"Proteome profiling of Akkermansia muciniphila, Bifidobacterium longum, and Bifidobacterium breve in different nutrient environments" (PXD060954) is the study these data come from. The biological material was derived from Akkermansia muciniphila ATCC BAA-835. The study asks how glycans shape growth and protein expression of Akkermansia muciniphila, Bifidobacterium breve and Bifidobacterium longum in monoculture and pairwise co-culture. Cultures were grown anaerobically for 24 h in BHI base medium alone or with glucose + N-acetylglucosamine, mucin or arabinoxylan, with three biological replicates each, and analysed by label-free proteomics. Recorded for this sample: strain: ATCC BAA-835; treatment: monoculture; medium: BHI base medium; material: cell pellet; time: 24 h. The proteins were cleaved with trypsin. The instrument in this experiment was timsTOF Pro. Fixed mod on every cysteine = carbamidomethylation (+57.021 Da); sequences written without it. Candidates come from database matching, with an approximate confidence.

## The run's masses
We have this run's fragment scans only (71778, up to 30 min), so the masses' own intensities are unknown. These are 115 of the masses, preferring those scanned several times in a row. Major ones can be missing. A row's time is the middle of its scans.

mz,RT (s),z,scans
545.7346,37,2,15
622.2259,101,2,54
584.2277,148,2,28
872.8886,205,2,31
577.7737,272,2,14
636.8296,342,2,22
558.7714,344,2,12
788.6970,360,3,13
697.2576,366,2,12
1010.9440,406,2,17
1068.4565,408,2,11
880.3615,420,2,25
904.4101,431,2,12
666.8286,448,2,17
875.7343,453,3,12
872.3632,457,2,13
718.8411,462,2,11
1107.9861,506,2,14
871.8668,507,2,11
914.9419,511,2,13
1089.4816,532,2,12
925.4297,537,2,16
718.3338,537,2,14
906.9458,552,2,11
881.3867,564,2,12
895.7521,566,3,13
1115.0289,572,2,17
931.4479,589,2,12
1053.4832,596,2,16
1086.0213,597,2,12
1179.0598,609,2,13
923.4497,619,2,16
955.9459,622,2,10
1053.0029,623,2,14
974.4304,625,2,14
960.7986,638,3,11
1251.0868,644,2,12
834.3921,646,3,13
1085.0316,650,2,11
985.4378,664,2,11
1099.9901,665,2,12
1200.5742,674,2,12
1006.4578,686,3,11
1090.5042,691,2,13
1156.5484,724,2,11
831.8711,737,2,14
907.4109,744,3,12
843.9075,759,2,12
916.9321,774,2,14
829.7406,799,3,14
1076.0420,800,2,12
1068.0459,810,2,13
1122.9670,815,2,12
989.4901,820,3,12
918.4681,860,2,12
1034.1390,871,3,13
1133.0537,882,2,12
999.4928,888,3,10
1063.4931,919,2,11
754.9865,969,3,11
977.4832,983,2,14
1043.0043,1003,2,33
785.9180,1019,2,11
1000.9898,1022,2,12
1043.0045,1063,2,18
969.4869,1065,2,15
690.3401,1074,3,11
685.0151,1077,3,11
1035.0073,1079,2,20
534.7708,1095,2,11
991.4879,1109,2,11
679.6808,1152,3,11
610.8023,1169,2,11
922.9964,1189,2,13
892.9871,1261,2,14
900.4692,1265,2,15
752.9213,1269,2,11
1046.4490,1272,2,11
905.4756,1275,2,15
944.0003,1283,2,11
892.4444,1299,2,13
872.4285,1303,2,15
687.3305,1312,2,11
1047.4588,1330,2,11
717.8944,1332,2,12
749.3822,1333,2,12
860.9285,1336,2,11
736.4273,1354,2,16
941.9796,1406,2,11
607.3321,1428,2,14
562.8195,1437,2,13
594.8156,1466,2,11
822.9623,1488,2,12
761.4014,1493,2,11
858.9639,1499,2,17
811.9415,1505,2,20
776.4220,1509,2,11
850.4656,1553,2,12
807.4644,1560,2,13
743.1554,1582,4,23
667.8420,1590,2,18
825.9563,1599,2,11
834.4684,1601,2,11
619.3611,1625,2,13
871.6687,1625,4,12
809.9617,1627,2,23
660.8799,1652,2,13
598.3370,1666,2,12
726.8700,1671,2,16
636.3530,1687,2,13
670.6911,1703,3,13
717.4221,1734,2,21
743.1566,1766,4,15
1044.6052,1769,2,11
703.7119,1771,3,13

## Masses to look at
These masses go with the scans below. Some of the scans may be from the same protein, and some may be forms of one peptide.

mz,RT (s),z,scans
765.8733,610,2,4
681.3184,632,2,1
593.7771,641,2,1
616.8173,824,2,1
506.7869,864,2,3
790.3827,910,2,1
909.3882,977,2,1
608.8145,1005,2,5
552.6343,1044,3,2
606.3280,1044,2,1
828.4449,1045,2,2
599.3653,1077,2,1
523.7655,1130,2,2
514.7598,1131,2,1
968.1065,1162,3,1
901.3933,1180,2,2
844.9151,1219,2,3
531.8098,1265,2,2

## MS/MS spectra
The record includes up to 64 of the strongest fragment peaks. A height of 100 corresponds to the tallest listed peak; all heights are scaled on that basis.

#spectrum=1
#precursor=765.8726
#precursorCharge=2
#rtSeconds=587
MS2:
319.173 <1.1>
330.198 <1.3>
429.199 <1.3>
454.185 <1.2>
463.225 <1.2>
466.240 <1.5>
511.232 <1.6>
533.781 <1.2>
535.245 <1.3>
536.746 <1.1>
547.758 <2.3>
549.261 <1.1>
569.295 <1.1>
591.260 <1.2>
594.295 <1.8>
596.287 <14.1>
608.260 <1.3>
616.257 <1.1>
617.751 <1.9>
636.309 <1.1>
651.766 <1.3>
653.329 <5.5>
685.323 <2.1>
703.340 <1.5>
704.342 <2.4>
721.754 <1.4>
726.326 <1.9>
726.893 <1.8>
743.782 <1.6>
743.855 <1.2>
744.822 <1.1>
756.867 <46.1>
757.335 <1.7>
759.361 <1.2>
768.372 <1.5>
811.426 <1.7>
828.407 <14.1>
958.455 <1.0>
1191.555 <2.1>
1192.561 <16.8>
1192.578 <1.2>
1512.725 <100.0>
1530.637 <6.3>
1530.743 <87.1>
Ion assignments:
ion	m/z
y3	319.173
y4	466.240
y5	594.295
y7	828.407
y9²⁺	547.758
y10	1191.555
y10²⁺	596.287
b6	703.340
b6-H2O	685.323
precursor-H2O²⁺	756.867
precursor	1530.743
internal PHEPHQ	726.326
Plausible peptides:
  EPIPHEPHQFGSR, probability 99%
Protein: Peptidase M16 domain protein (Amuc_1312, B2URQ1)

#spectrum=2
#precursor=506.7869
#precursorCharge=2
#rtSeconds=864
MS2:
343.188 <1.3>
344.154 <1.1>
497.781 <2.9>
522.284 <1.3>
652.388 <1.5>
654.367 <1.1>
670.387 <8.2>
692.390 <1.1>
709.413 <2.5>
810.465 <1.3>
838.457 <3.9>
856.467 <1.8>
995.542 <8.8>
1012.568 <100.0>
Ion assignments:
ion	m/z
y6	670.387
y7	856.467
b2	343.188
b5	652.388
b6	709.413
b7	838.457
y3-NH3	344.154
b4-NH3	522.284
b6-NH3	692.390
a7	810.465
precursor-H2O²⁺	497.781
precursor	1012.568
Plausible peptides:
  RWPVLGER, probability 99%
Protein: Peptidase M16 domain protein (Amuc_1312, B2URQ1)

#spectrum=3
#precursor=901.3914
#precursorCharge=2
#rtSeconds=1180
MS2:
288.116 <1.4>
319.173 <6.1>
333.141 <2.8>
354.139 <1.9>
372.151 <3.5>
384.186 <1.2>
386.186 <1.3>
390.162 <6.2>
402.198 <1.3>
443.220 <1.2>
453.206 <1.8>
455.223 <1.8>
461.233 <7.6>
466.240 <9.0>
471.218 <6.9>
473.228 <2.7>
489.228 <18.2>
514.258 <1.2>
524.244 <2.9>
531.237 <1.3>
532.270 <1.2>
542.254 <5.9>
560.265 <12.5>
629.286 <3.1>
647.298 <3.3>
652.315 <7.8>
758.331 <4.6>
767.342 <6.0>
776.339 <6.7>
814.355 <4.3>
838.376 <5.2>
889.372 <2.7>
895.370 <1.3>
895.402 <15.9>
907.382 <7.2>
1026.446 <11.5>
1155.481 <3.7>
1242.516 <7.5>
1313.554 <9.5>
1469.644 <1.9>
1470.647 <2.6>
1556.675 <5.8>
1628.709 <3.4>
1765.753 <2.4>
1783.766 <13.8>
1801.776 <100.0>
Ion assignments:
ion	m/z
y3	319.173
y4	466.240
y5	652.315
y6	767.342
y7	838.376
y8	895.402
y9	1026.446
y10	1155.481
y11	1242.516
y12	1313.554
y14	1469.644
y15	1556.675
y16²⁺	814.355
b4	333.141
b5	390.162
b6	489.228
b7	560.265
b8	647.298
b9	776.339
b10	907.382
b5-H2O	372.151
b6-H2O	471.218
b7-H2O	542.254
b8-H2O	629.286
b9-H2O	758.331
b10-H2O	889.372
a6	461.233
a7	532.270
precursor	1801.776
internal ASE	288.116
y14 M+1	1470.647
Plausible peptides:
  SSASGVASEMGADWFGSR, probability 99%
Protein: Peptidase M16 domain protein (Amuc_1312, B2URQ1)

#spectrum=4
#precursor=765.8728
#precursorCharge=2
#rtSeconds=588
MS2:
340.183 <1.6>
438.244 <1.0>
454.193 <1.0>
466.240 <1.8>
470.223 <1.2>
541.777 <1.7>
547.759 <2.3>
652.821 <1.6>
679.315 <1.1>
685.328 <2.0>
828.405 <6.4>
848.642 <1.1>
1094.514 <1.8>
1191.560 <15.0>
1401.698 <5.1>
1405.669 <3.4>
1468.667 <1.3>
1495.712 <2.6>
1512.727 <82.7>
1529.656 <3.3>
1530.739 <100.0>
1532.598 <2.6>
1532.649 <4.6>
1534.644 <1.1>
Same precursor as scan 1 and at about the same time. Recurring here: that scan's y4, y7, y9²⁺ and y10.
Ion assignments:
ion	m/z
y4	466.240
y7	828.405
y9	1094.514
y9²⁺	547.759
y10	1191.560
y11²⁺	652.821
y12	1401.698
b3	340.183
y8-H2O²⁺	470.223
b6-H2O	685.328
precursor	1530.739
Plausible peptides:
  EPIPHEPHQFGSR, probability 99%
Protein: Peptidase M16 domain protein (Amuc_1312, B2URQ1)

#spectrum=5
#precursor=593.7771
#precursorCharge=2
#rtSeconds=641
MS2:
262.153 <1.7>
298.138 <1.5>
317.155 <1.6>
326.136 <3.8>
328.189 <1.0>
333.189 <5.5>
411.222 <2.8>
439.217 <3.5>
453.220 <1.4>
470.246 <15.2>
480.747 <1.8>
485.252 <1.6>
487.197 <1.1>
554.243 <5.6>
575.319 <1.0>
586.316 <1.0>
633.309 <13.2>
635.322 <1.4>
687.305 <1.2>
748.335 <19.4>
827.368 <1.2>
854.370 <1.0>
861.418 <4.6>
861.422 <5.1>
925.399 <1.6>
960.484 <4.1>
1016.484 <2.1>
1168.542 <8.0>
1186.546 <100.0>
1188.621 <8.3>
Ion assignments:
ion	m/z
y2	262.153
y3	333.189
y4	470.246
y5	633.309
y5²⁺	317.155
y6	748.335
y7	861.422
y8	960.484
y8²⁺	480.747
b3	326.136
b4	439.217
b5	554.243
b7	854.370
b8	925.399
y4-NH3	453.220
a3	298.138
a4	411.222
precursor	1186.546
Plausible peptides:
  [-17.0265]-QDVLDYHASR, probability 99%
Protein: Peptidase M16 domain protein (Amuc_1312, B2URQ1)

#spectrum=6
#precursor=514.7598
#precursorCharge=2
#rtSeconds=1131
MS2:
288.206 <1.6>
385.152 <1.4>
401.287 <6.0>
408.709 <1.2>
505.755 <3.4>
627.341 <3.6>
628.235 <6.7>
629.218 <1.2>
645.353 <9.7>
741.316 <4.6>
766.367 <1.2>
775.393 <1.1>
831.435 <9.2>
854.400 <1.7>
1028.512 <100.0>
Ion assignments:
ion	m/z
y2	288.206
y3	401.287
y5	645.353
y6	831.435
b5	628.235
b6	741.316
b7	854.400
y5-H2O	627.341
precursor-H2O²⁺	505.755
precursor	1028.512
internal S[-18.0106]WE	385.152
Plausible peptides:
  QS[-18.0106]WEDLIR, probability 85%
Protein: Diaminopimelate decarboxylase (lysA, B2UQ22)

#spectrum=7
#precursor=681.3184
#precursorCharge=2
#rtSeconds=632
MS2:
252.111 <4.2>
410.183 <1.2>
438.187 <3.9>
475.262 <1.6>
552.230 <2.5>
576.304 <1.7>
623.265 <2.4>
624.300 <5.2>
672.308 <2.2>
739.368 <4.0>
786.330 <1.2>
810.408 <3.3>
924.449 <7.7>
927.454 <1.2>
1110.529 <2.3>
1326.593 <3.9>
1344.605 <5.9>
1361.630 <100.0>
Ion assignments:
ion	m/z
y4	475.262
y5	576.304
y6	739.368
y7	810.408
y8	924.449
y9	1110.529
y10²⁺	624.300
b3	252.111
b4	438.187
b5	552.230
b6	623.265
b7	786.330
precursor-H2O²⁺	672.308
precursor	1361.630
Plausible peptides:
  GGHWNAYTSVNR, probability 99%
Protein: Peptidase M16 domain protein (Amuc_1312, B2URQ1)

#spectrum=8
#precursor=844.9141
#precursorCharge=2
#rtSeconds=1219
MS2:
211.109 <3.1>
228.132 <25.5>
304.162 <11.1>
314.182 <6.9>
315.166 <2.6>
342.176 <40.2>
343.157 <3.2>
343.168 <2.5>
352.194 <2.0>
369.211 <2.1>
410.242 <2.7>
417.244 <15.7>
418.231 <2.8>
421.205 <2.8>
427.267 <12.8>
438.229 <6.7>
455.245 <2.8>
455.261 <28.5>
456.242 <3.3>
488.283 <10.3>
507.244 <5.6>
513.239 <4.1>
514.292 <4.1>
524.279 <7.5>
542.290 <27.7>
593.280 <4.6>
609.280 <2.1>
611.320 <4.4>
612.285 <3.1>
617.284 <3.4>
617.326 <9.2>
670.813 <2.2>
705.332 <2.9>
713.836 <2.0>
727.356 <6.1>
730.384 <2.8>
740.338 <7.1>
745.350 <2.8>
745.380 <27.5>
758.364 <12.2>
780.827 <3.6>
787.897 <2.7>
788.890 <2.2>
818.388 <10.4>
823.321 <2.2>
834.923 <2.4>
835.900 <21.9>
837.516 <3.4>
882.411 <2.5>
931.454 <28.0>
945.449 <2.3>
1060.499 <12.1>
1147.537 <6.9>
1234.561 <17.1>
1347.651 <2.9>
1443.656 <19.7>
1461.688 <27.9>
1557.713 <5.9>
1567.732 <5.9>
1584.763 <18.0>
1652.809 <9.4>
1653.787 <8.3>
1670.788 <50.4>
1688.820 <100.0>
Ion assignments:
ion	m/z
y2	304.162
y3	417.244
y4	488.283
y5	617.326
y6	745.380
y7	931.454
y8	1060.499
y9	1147.537
y10	1234.561
y11	1347.651
y12	1461.688
y13²⁺	787.897
b2	228.132
b3	342.176
b4	455.261
b5	542.290
b7	758.364
y10-NH3²⁺	609.280
b2-NH3	211.109
b4-NH3	438.229
b5-H2O	524.279
b6-H2O	611.320
a3	314.182
a4	427.267
precursor-H2O²⁺	835.900
precursor	1688.820
internal NLS	315.166
Plausible peptides:
  NLNLSSEWQEAIER, probability 99%
Protein: Peptidase M16 domain protein (Amuc_1312, B2URQ1)

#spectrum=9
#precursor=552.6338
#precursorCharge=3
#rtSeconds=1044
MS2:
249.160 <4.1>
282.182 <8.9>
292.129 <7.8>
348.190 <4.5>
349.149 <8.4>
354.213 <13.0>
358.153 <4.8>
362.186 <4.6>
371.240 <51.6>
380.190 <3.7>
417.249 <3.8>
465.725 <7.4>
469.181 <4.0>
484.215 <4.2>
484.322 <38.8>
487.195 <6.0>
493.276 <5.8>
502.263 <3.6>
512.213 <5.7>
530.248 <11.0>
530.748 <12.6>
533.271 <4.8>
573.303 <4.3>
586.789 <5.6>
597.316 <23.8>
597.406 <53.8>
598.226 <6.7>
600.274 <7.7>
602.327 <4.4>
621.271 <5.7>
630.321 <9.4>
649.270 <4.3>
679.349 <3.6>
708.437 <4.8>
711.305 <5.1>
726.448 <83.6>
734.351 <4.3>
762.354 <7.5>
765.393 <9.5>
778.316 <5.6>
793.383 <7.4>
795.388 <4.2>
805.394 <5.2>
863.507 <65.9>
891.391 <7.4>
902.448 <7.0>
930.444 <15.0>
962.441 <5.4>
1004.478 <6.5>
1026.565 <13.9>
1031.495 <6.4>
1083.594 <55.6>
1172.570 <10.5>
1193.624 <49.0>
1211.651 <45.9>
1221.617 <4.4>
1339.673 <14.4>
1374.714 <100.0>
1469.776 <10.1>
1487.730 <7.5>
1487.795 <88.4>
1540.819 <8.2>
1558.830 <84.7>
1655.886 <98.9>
Ion assignments:
ion	m/z
y3	371.240
y4	484.322
y5	597.406
y6	726.448
y7	863.507
y8	1026.565
y9	1083.594
y10	1211.651
y11	1374.714
y12	1487.795
y13	1558.830
b3	282.182
b5	573.303
b6	630.321
b7	793.383
b8	930.444
b8²⁺	465.725
b9²⁺	530.248
b10	1172.570
b10²⁺	586.789
y3-NH3	354.213
y6-H2O	708.437
y10-H2O²⁺	597.316
y11-NH3²⁺	679.349
y12-H2O	1469.776
y13-H2O	1540.819
a6	602.327
a7	765.393
a8	902.448
precursor	1655.886
internal YQ	292.129
internal ALY	348.190
internal YQG	349.149
internal HEI	380.190
internal GYHE	487.195
internal HEII	493.276
internal YQGY	512.213
b9²⁺ M+1	530.748
Plausible peptides:
  PALYQGYHEIIPVR, probability 99%
Protein: Diaminopimelate decarboxylase (lysA, B2UQ22)

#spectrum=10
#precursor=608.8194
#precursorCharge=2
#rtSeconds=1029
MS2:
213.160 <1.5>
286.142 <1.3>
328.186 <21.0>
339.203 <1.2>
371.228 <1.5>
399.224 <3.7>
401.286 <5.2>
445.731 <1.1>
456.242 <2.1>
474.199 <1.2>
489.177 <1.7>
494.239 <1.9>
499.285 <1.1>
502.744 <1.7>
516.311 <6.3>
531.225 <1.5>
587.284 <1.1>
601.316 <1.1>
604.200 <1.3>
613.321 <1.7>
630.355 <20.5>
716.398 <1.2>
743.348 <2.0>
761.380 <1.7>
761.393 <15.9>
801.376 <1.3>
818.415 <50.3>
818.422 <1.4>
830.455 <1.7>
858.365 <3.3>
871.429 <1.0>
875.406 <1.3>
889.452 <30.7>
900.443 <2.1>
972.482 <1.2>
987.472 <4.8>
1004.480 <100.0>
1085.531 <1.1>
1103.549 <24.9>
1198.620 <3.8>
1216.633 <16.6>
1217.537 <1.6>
Ion assignments:
ion	m/z
y3	401.286
y4	516.311
y5	630.355
y6	761.393
y7	818.422
y8	889.452
y9	1004.480
y9²⁺	502.744
y10	1103.549
b2	213.160
b3	328.186
b4	399.224
b5	456.242
b6	587.284
y4-NH3	499.285
y10-H2O	1085.531
a4	371.228
precursor	1216.633
internal MNDL	474.199
Plausible peptides:
  IVDAGMNDLIR, probability 99%
Protein: Diaminopimelate decarboxylase (lysA, B2UQ22)

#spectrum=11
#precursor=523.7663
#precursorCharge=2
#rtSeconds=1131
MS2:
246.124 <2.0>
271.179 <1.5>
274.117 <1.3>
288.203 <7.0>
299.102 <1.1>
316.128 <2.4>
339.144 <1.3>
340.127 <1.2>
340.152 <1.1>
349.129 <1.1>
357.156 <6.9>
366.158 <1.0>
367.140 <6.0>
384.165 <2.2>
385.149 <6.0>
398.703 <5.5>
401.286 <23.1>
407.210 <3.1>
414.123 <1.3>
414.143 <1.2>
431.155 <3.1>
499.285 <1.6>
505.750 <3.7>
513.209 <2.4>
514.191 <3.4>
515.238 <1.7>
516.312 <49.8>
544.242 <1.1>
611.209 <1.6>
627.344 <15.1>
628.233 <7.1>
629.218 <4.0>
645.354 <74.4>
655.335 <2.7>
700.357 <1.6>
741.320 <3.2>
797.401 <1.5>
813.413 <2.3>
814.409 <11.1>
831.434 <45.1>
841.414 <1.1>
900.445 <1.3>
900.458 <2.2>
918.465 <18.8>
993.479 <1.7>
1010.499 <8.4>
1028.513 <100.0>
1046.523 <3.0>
Relative to scan 6, the neutral mass is about 18.01 Da heavier. Shared peaks include scan 6's y2, y3, y5 and y6.
Ion assignments:
ion	m/z
y2	288.203
y3	401.286
y4	516.312
y5	645.354
y6	831.434
y7	918.465
y2-NH3	271.179
y4-NH3	499.285
y5-H2O	627.344
y6-NH3	814.409
y7-H2O	900.458
b3-H2O	384.165
b3-NH3	385.149
b4-H2O	513.209
b4-NH3	514.191
b5-H2O	628.233
b5-NH3	629.218
b6-H2O	741.320
precursor	1046.523
internal SW-CO	246.124
internal SW	274.117
internal WE	316.128
internal WED	431.155
internal WEDL	544.242
Plausible peptides:
  QSWEDLIR, probability 99%
Protein: Diaminopimelate decarboxylase (lysA, B2UQ22)

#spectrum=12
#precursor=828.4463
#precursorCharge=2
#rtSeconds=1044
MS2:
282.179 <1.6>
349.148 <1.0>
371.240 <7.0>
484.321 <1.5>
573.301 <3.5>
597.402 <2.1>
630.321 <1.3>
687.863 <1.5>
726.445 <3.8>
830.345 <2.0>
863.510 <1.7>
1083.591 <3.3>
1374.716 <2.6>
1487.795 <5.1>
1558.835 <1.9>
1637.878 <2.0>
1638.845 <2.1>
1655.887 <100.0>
The same neutral mass as scan 9, in a different charge state and at about the same time. Recurring here: that scan's y4, y5, y6, y7, y9, y11, y12 and y13.
Ion assignments:
ion	m/z
y3	371.240
y4	484.321
y5	597.402
y6	726.445
y7	863.510
y9	1083.591
y11	1374.716
y11²⁺	687.863
y12	1487.795
y13	1558.835
b3	282.179
b5	573.301
b6	630.321
precursor	1655.887
internal YQG	349.148
Plausible peptides:
  PALYQGYHEIIPVR, probability 99%
Protein: Diaminopimelate decarboxylase (lysA, B2UQ22)

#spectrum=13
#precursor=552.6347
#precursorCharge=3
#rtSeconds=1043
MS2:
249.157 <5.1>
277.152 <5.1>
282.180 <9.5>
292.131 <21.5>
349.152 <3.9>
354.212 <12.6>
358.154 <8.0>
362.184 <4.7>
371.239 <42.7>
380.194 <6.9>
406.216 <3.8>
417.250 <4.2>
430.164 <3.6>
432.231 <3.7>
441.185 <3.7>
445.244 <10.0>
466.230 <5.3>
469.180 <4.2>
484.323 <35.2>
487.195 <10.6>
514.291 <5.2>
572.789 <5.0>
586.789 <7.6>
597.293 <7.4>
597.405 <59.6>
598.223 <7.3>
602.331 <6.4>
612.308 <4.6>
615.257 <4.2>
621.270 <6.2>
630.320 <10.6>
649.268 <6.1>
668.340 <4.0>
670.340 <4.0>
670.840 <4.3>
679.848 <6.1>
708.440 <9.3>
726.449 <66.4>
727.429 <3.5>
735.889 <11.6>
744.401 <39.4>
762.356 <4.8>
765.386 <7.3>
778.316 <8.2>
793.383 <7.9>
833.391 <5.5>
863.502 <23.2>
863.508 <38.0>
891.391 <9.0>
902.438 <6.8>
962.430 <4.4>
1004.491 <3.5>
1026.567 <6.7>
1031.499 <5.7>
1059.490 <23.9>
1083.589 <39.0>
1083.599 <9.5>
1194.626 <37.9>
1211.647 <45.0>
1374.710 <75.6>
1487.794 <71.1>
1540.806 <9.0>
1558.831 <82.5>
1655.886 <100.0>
The same precursor as scan 9 and at about the same time. Recurring here: that scan's y6, y7, y8, y9, y10, y11, y12 and y13.
Ion assignments:
ion	m/z
y3	371.239
y4	484.323
y5	597.405
y6	726.449
y7	863.508
y8	1026.567
y9	1083.599
y10	1211.647
y11	1374.710
y12	1487.794
y12²⁺	744.401
y13	1558.831
b3	282.180
b4	445.244
b6	630.320
b7	793.383
b9	1059.490
b10²⁺	586.789
y3-NH3	354.212
y6-H2O	708.440
y10-NH3	1194.626
y12-NH3²⁺	735.889
y13-H2O	1540.806
b6-H2O	612.308
a4	417.250
a6	602.331
a7	765.386
precursor	1655.886
internal LY-CO	249.157
internal LY	277.152
internal HEI-H2O	362.184
internal HEI	380.194
internal GYHE	487.195
Plausible peptides:
  PALYQGYHEIIPVR, probability 99%
Protein: Diaminopimelate decarboxylase (lysA, B2UQ22)

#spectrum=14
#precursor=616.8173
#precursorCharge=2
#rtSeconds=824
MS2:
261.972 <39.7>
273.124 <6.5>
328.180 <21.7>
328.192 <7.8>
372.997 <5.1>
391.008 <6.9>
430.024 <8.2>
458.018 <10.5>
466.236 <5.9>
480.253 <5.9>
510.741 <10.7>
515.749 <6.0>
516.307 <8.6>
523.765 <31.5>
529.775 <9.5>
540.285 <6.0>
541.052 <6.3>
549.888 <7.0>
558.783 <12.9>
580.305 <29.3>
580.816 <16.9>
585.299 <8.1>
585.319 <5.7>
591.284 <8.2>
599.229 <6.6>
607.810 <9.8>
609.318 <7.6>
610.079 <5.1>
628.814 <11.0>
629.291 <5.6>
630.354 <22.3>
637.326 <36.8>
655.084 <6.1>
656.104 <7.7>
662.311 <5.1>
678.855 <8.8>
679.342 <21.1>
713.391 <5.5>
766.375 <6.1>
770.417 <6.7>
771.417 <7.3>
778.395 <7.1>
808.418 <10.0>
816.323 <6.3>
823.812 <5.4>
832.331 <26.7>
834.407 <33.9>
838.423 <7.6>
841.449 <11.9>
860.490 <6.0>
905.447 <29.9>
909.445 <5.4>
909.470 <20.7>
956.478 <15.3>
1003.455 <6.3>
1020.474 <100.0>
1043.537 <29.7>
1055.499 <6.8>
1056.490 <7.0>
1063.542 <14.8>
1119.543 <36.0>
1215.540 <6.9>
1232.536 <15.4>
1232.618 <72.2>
Relative to scan 10, this peptide measures about 16.00 Da heavier. Recurring here: that scan's y4 and y5. Moved by the same mass, divided by the ion's charge: scan 10's y7 to 834.407, y8 to 905.447, y9 to 1020.474, y9²⁺ to 510.741, y10 to 1119.543.
Ion assignments:
ion	m/z
y4	516.307
y5	630.354
y7	834.407
y8	905.447
y9	1020.474
y9²⁺	510.741
y10	1119.543
y6-CH4SO	713.391
y7-CH4SO	770.417
y8-CH4SO	841.449
y9-CH4SO	956.478
y9-NH3	1003.455
precursor-H2O²⁺	607.810
precursor	1232.618
Plausible peptides:
  IVDAGM[+15.9949]NDLIR, probability 99%
Protein: Diaminopimelate decarboxylase (lysA, B2UQ22)

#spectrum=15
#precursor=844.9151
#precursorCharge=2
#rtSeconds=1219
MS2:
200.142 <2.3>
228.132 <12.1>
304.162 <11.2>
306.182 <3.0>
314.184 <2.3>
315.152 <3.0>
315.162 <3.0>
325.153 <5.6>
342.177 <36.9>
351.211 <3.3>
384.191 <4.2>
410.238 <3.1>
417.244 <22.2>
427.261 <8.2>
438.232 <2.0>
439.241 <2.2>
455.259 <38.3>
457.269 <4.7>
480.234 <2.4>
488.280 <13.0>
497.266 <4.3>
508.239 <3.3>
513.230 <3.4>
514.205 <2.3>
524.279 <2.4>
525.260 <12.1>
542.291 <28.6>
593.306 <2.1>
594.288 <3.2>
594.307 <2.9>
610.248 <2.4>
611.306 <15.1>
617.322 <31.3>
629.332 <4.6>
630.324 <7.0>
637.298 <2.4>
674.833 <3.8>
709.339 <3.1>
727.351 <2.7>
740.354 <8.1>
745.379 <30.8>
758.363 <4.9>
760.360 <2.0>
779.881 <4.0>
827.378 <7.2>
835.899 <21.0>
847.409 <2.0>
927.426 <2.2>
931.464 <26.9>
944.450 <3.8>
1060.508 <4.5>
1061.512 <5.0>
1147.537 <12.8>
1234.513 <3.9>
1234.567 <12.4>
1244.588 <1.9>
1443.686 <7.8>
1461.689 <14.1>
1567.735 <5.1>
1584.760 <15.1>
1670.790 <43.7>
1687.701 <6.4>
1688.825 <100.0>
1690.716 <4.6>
The same precursor as scan 8 and at about the same time. Shared peaks include that scan's y4, y5, y6, y7, y8, y9, y10 and y12.
Ion assignments:
ion	m/z
y2	304.162
y3	417.244
y4	488.280
y5	617.322
y6	745.379
y7	931.464
y8	1060.508
y9	1147.537
y10	1234.567
y12	1461.689
b2	228.132
b3	342.177
b4	455.259
b5	542.291
b6	629.332
b7	758.363
b8	944.450
y12-H2O	1443.686
b3-NH3	325.153
b4-NH3	438.232
b5-H2O	524.279
b5-NH3	525.260
b6-H2O	611.306
b7-H2O	740.354
b8-NH3	927.426
a2	200.142
a3	314.184
precursor-H2O²⁺	835.899
precursor	1688.825
y8 M+1	1061.512
Plausible peptides:
  NLNLSSEWQEAIER, probability 99%
Protein: Peptidase M16 domain protein (Amuc_1312, B2URQ1)

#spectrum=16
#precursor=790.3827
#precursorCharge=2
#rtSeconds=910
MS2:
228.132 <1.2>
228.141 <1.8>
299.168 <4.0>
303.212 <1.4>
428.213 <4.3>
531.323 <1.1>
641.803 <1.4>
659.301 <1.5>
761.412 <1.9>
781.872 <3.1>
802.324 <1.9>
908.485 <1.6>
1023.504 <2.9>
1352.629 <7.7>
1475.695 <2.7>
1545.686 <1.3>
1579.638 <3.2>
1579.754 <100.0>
Ion assignments:
ion	m/z
y2	303.212
y4	531.323
y6	761.412
y7	908.485
y8	1023.504
y11	1352.629
b2	228.132
b3	299.168
b4	428.213
b7-NH3	802.324
precursor-NH3²⁺	781.872
precursor	1579.754
Plausible peptides:
  NLAEEDFTEDLKR, probability 99%
Protein: Peptidase M16 domain protein (Amuc_1312, B2URQ1)

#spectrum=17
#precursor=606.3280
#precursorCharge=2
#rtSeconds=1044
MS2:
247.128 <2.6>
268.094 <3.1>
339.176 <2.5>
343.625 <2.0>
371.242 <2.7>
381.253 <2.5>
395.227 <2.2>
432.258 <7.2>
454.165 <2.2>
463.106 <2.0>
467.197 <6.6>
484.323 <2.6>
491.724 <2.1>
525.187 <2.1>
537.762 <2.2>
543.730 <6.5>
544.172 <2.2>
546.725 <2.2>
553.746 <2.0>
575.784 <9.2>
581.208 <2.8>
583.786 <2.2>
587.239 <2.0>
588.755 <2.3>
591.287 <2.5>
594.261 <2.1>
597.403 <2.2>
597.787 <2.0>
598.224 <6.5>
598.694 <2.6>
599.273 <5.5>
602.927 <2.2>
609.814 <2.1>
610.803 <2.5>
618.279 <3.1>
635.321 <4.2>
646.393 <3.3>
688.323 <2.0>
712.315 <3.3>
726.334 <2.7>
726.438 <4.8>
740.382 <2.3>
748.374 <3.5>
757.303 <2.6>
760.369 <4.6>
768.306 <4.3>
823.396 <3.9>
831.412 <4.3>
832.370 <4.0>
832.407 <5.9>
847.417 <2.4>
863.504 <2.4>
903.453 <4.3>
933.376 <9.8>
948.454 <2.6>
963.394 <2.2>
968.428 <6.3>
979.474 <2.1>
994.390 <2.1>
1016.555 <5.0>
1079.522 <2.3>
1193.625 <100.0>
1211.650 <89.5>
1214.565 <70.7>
Relative to scan 12, the neutral mass is about 444.24 Da lighter. Shared peaks include scan 12's y3, y4, y5, y6 and y7.
Ion assignments:
ion	m/z
y3	371.242
y4	484.323
y5	597.403
y6	726.438
y7	863.504
y7²⁺	432.258
b5-NH3	598.224
b7-H2O	823.396
precursor	1211.650
Plausible peptides:
  QGYHEIIPVR, probability 75%
Protein: Diaminopimelate decarboxylase (lysA, B2UQ22), if the peptide is right

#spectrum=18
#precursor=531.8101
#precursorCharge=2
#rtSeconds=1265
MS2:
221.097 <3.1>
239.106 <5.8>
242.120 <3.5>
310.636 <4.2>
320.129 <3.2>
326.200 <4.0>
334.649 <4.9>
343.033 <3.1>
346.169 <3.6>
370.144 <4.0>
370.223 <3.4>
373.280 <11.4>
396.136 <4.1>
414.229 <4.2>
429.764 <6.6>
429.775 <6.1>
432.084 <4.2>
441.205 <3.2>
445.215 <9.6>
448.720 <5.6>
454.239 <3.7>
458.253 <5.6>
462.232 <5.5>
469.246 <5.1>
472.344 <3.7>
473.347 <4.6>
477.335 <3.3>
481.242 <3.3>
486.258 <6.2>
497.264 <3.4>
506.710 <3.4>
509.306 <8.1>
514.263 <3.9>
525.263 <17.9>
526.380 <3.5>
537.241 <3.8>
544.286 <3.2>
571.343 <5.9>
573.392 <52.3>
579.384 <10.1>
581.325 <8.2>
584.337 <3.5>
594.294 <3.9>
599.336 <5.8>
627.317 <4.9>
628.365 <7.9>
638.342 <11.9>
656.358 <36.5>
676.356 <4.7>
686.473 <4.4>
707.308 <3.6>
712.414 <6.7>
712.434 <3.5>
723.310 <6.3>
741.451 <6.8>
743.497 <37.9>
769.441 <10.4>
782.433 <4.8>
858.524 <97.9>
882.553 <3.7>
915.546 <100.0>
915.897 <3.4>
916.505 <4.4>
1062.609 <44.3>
Ion assignments:
ion	m/z
y3	373.280
y4	472.344
y5	573.392
y6	686.473
y7	743.497
y8	858.524
y8²⁺	429.764
y9	915.546
b9	916.505
precursor	1062.609
Plausible peptides:
  FGN[+0.9840]GLTVLIK, probability 99%
Protein: Peptidase M16 domain protein (Amuc_1312, B2URQ1)

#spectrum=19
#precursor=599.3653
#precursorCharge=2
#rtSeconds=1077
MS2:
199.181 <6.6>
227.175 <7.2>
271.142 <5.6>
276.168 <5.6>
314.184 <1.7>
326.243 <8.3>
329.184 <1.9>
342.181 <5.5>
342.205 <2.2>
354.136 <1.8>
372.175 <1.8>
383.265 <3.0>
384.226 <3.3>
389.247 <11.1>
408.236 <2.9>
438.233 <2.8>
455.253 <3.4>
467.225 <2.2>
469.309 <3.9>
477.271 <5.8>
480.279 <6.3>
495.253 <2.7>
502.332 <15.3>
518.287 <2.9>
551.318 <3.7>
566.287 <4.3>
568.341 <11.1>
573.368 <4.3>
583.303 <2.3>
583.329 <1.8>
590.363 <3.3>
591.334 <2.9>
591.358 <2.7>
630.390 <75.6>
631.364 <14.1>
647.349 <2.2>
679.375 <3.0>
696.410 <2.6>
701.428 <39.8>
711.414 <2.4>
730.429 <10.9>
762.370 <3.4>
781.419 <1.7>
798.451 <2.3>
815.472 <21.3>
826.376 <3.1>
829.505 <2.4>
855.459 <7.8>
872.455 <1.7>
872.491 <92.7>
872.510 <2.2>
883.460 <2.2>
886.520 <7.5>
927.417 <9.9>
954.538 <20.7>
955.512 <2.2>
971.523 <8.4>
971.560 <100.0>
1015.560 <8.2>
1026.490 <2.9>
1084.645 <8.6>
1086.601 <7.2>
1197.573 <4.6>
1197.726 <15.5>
Ion assignments:
ion	m/z
y2	276.168
y3	389.247
y4	502.332
y5	573.368
y6	630.390
y7	701.428
y8	815.472
y8²⁺	408.236
y9	872.491
y10	971.560
y11	1084.645
b2	227.175
b3	326.243
b4	383.265
b6	568.341
b8	696.410
y8-NH3	798.451
y9-NH3	855.459
y10-NH3	954.538
b5-NH3	480.279
b6-NH3	551.318
b8-NH3	679.375
a2	199.181
precursor-H2O²⁺	590.363
precursor	1197.726
internal IVGN	384.226
Plausible peptides:
  LIVGNAGALITR, probability 99%
Protein: Diaminopimelate decarboxylase (lysA, B2UQ22)
Another precursor seems to contribute: IAEGVVIELEK (2+, m/z 600.35): y5 631.364, y6 730.429, y7 829.505, y8 886.520, y9 1015.560, y10 1086.601

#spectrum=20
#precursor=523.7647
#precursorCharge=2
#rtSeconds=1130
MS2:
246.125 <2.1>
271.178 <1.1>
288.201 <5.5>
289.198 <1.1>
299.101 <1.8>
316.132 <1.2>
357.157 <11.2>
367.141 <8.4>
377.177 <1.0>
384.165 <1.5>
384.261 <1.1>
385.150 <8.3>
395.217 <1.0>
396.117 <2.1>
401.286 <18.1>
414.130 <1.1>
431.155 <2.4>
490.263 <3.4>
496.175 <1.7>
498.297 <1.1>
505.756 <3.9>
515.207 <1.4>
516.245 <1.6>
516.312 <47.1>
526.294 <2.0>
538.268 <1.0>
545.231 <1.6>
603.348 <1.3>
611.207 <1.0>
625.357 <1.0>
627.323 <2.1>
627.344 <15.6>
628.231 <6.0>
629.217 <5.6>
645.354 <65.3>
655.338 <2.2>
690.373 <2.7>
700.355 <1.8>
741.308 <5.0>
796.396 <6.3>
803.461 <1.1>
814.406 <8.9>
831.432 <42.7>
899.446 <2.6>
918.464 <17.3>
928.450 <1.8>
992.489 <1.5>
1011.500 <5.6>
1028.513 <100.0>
The same precursor as scan 11 and at about the same time. Recurring here: that scan's y2, y3, y4, y5, y6 and y7.
Ion assignments:
ion	m/z
y2	288.201
y3	401.286
y4	516.312
y5	645.354
y6	831.432
y7	918.464
y2-NH3	271.178
y3-NH3	384.261
y4-H2O	498.297
y5-H2O	627.344
y6-NH3	814.406
b3-H2O	384.165
b3-NH3	385.150
b5-H2O	628.231
b5-NH3	629.217
internal WED	431.155
Plausible peptides:
  QSWEDLIR, probability 99%
Protein: Diaminopimelate decarboxylase (lysA, B2UQ22)

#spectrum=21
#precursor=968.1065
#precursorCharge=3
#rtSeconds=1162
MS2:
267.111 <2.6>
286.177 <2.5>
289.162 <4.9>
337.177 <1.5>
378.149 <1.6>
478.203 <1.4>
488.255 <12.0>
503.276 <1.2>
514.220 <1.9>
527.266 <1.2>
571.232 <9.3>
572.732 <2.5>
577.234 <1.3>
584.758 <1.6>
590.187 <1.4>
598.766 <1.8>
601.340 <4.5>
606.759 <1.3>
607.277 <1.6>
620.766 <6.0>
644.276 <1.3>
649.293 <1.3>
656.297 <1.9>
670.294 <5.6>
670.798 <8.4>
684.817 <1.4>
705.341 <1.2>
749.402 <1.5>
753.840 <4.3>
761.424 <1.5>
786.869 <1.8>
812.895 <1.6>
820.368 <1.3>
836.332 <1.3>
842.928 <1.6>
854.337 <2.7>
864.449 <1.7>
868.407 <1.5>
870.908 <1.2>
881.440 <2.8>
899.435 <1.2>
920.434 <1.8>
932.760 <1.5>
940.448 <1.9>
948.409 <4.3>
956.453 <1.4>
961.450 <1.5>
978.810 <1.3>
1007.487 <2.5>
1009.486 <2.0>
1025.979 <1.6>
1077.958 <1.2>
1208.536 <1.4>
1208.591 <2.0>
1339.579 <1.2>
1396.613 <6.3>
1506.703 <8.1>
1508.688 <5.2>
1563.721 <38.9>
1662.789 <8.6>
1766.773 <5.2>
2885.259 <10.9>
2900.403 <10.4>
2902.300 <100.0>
Ion assignments:
ion	m/z
y2	289.162
y4	488.255
y5	601.340
y9	1007.487
y12²⁺	705.341
y13	1506.703
y13²⁺	753.840
y14	1563.721
y15	1662.789
y16²⁺	881.440
b2	267.111
b7²⁺	378.149
b8	854.337
b9²⁺	478.203
b11²⁺	571.232
b12²⁺	620.766
b13	1339.579
b13²⁺	670.294
b14	1396.613
b17	1766.773
b18²⁺	948.409
b21²⁺	1077.958
b6-H2O	577.234
b8-H2O	836.332
precursor	2902.300
b13²⁺ M+1	670.798
Plausible peptides:
  EHPSGSCVTADVVGPICESGDFLAQNR, probability 99%
Protein: Diaminopimelate decarboxylase (lysA, B2UQ22)

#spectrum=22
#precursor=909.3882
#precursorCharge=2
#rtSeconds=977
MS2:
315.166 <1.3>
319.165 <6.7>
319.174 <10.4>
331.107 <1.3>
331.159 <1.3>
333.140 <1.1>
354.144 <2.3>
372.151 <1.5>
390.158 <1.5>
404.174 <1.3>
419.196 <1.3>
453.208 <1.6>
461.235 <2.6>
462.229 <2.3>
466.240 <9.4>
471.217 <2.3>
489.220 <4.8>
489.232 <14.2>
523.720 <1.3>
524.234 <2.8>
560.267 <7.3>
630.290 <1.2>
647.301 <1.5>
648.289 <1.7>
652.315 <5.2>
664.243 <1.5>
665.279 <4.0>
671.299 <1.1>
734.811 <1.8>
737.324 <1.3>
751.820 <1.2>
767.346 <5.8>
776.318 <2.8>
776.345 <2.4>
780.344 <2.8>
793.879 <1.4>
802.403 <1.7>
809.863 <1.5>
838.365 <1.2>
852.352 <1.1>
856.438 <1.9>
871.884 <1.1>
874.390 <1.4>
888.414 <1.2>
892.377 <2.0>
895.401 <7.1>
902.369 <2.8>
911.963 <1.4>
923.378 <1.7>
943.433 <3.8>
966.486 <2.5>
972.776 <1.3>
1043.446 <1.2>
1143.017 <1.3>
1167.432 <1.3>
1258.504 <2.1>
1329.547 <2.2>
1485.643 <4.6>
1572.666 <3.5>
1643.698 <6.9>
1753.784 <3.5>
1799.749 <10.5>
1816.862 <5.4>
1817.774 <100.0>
Compared with scan 3, this peptide measures about 15.99 Da heavier. The peaks in common include scan 3's b7, b8, b9, y3, y4, y5, y6 and y8. Shifted by that mass: scan 3's b10 to 923.378, y11 to 1258.504, y12 to 1329.547, y14 to 1485.643, y15 to 1572.666.
Ion assignments:
ion	m/z
y3	319.174
y4	466.240
y5	652.315
y6	767.346
y8	895.401
y11	1258.504
y12	1329.547
y12²⁺	665.279
y14	1485.643
y15	1572.666
y16	1643.698
b4	333.140
b5	390.158
b6	489.232
b7	560.267
b8	647.301
b9	776.345
b10	923.378
y14-NH3²⁺	734.811
b5-H2O	372.151
b6-H2O	471.217
a6	461.235
precursor	1817.774
internal ASGV	315.166
Plausible peptides:
  SSASGVASEM[+15.9949]GADWFGSR, probability 99%
Protein: Peptidase M16 domain protein (Amuc_1312, B2URQ1)

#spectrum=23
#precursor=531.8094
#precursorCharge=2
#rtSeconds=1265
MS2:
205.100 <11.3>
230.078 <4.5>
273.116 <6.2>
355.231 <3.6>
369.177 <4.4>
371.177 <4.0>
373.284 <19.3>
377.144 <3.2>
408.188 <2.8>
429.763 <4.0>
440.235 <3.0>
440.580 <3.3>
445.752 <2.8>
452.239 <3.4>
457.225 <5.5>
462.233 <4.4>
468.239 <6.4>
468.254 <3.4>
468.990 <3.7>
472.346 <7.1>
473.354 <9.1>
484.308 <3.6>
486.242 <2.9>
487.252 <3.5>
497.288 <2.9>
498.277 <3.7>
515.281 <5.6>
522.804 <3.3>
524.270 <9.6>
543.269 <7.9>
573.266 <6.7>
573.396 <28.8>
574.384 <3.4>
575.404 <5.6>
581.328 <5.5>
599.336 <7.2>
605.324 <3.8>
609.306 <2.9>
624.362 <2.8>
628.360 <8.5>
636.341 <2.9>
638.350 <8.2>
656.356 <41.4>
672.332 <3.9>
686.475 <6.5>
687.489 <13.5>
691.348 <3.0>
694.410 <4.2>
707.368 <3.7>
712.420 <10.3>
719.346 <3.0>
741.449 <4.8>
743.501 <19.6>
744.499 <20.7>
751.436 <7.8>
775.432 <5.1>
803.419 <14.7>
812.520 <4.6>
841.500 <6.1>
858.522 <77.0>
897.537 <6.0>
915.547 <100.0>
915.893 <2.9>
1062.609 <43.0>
The same precursor as scan 18 and at about the same time. The peaks in common include that scan's y3, y4, y5, y6, y7, y8, y8²⁺ and y9.
Ion assignments:
ion	m/z
y3	373.284
y4	472.346
y5	573.396
y6	686.475
y7	743.501
y8	858.522
y8²⁺	429.763
y9	915.547
b2	205.100
b4	377.144
b8	803.419
y8-NH3	841.500
y9-H2O	897.537
b6-H2O	573.266
b7-H2O	672.332
a8	775.432
precursor-H2O²⁺	522.804
precursor	1062.609
internal GN[+0.9840]G	230.078
Plausible peptides:
  FGN[+0.9840]GLTVLIK, probability 99%
Protein: Peptidase M16 domain protein (Amuc_1312, B2URQ1)

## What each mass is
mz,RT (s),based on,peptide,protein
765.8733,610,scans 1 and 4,EPIPHEPHQFGSR,Peptidase M16 domain protein (B2URQ1)
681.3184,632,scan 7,GGHWNAYTSVNR,Peptidase M16 domain protein (B2URQ1)
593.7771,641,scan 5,[-17.0265]-QDVLDYHASR,Peptidase M16 domain protein (B2URQ1)
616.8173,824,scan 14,IVDAGM[+15.9949]NDLIR,lysA
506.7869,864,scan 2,RWPVLGER,Peptidase M16 domain protein (B2URQ1)
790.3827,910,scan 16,NLAEEDFTEDLKR,Peptidase M16 domain protein (B2URQ1)
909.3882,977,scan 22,SSASGVASEM[+15.9949]GADWFGSR,Peptidase M16 domain protein (B2URQ1)
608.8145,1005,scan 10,IVDAGMNDLIR,lysA
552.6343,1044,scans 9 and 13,PALYQGYHEIIPVR,lysA
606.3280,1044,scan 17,QGYHEIIPVR (uncertain),"lysA, if the peptide is right"
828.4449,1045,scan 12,PALYQGYHEIIPVR,lysA
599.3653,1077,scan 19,LIVGNAGALITR,lysA
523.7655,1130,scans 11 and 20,QSWEDLIR,lysA
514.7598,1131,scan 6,QS[-18.0106]WEDLIR,lysA
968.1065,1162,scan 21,EHPSGSCVTADVVGPICESGDFLAQNR,lysA
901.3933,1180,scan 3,SSASGVASEMGADWFGSR,Peptidase M16 domain protein (B2URQ1)
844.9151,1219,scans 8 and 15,NLNLSSEWQEAIER,Peptidase M16 domain protein (B2URQ1)
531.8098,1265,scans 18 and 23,FGN[+0.9840]GLTVLIK,Peptidase M16 domain protein (B2URQ1)

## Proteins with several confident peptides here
- Scans 1, 2, 3, 4, 5, 7, 8, 15, 16, 18, 22 and 23: 8 peptides of Peptidase M16 domain protein (Amuc_1312, B2URQ1). These scans cover residues 12-21, 78-89, 159-166, 175-184, 222-234, 331-343 and 357-388 of its 840 residues.
- Scans 6, 9, 10, 11, 12, 13, 14, 19, 20 and 21: 5 peptides of Diaminopimelate decarboxylase (lysA, B2UQ22). These scans cover residues 290-301, 315-366 and 416-423 of its 429 residues. Scan 17 may belong here too.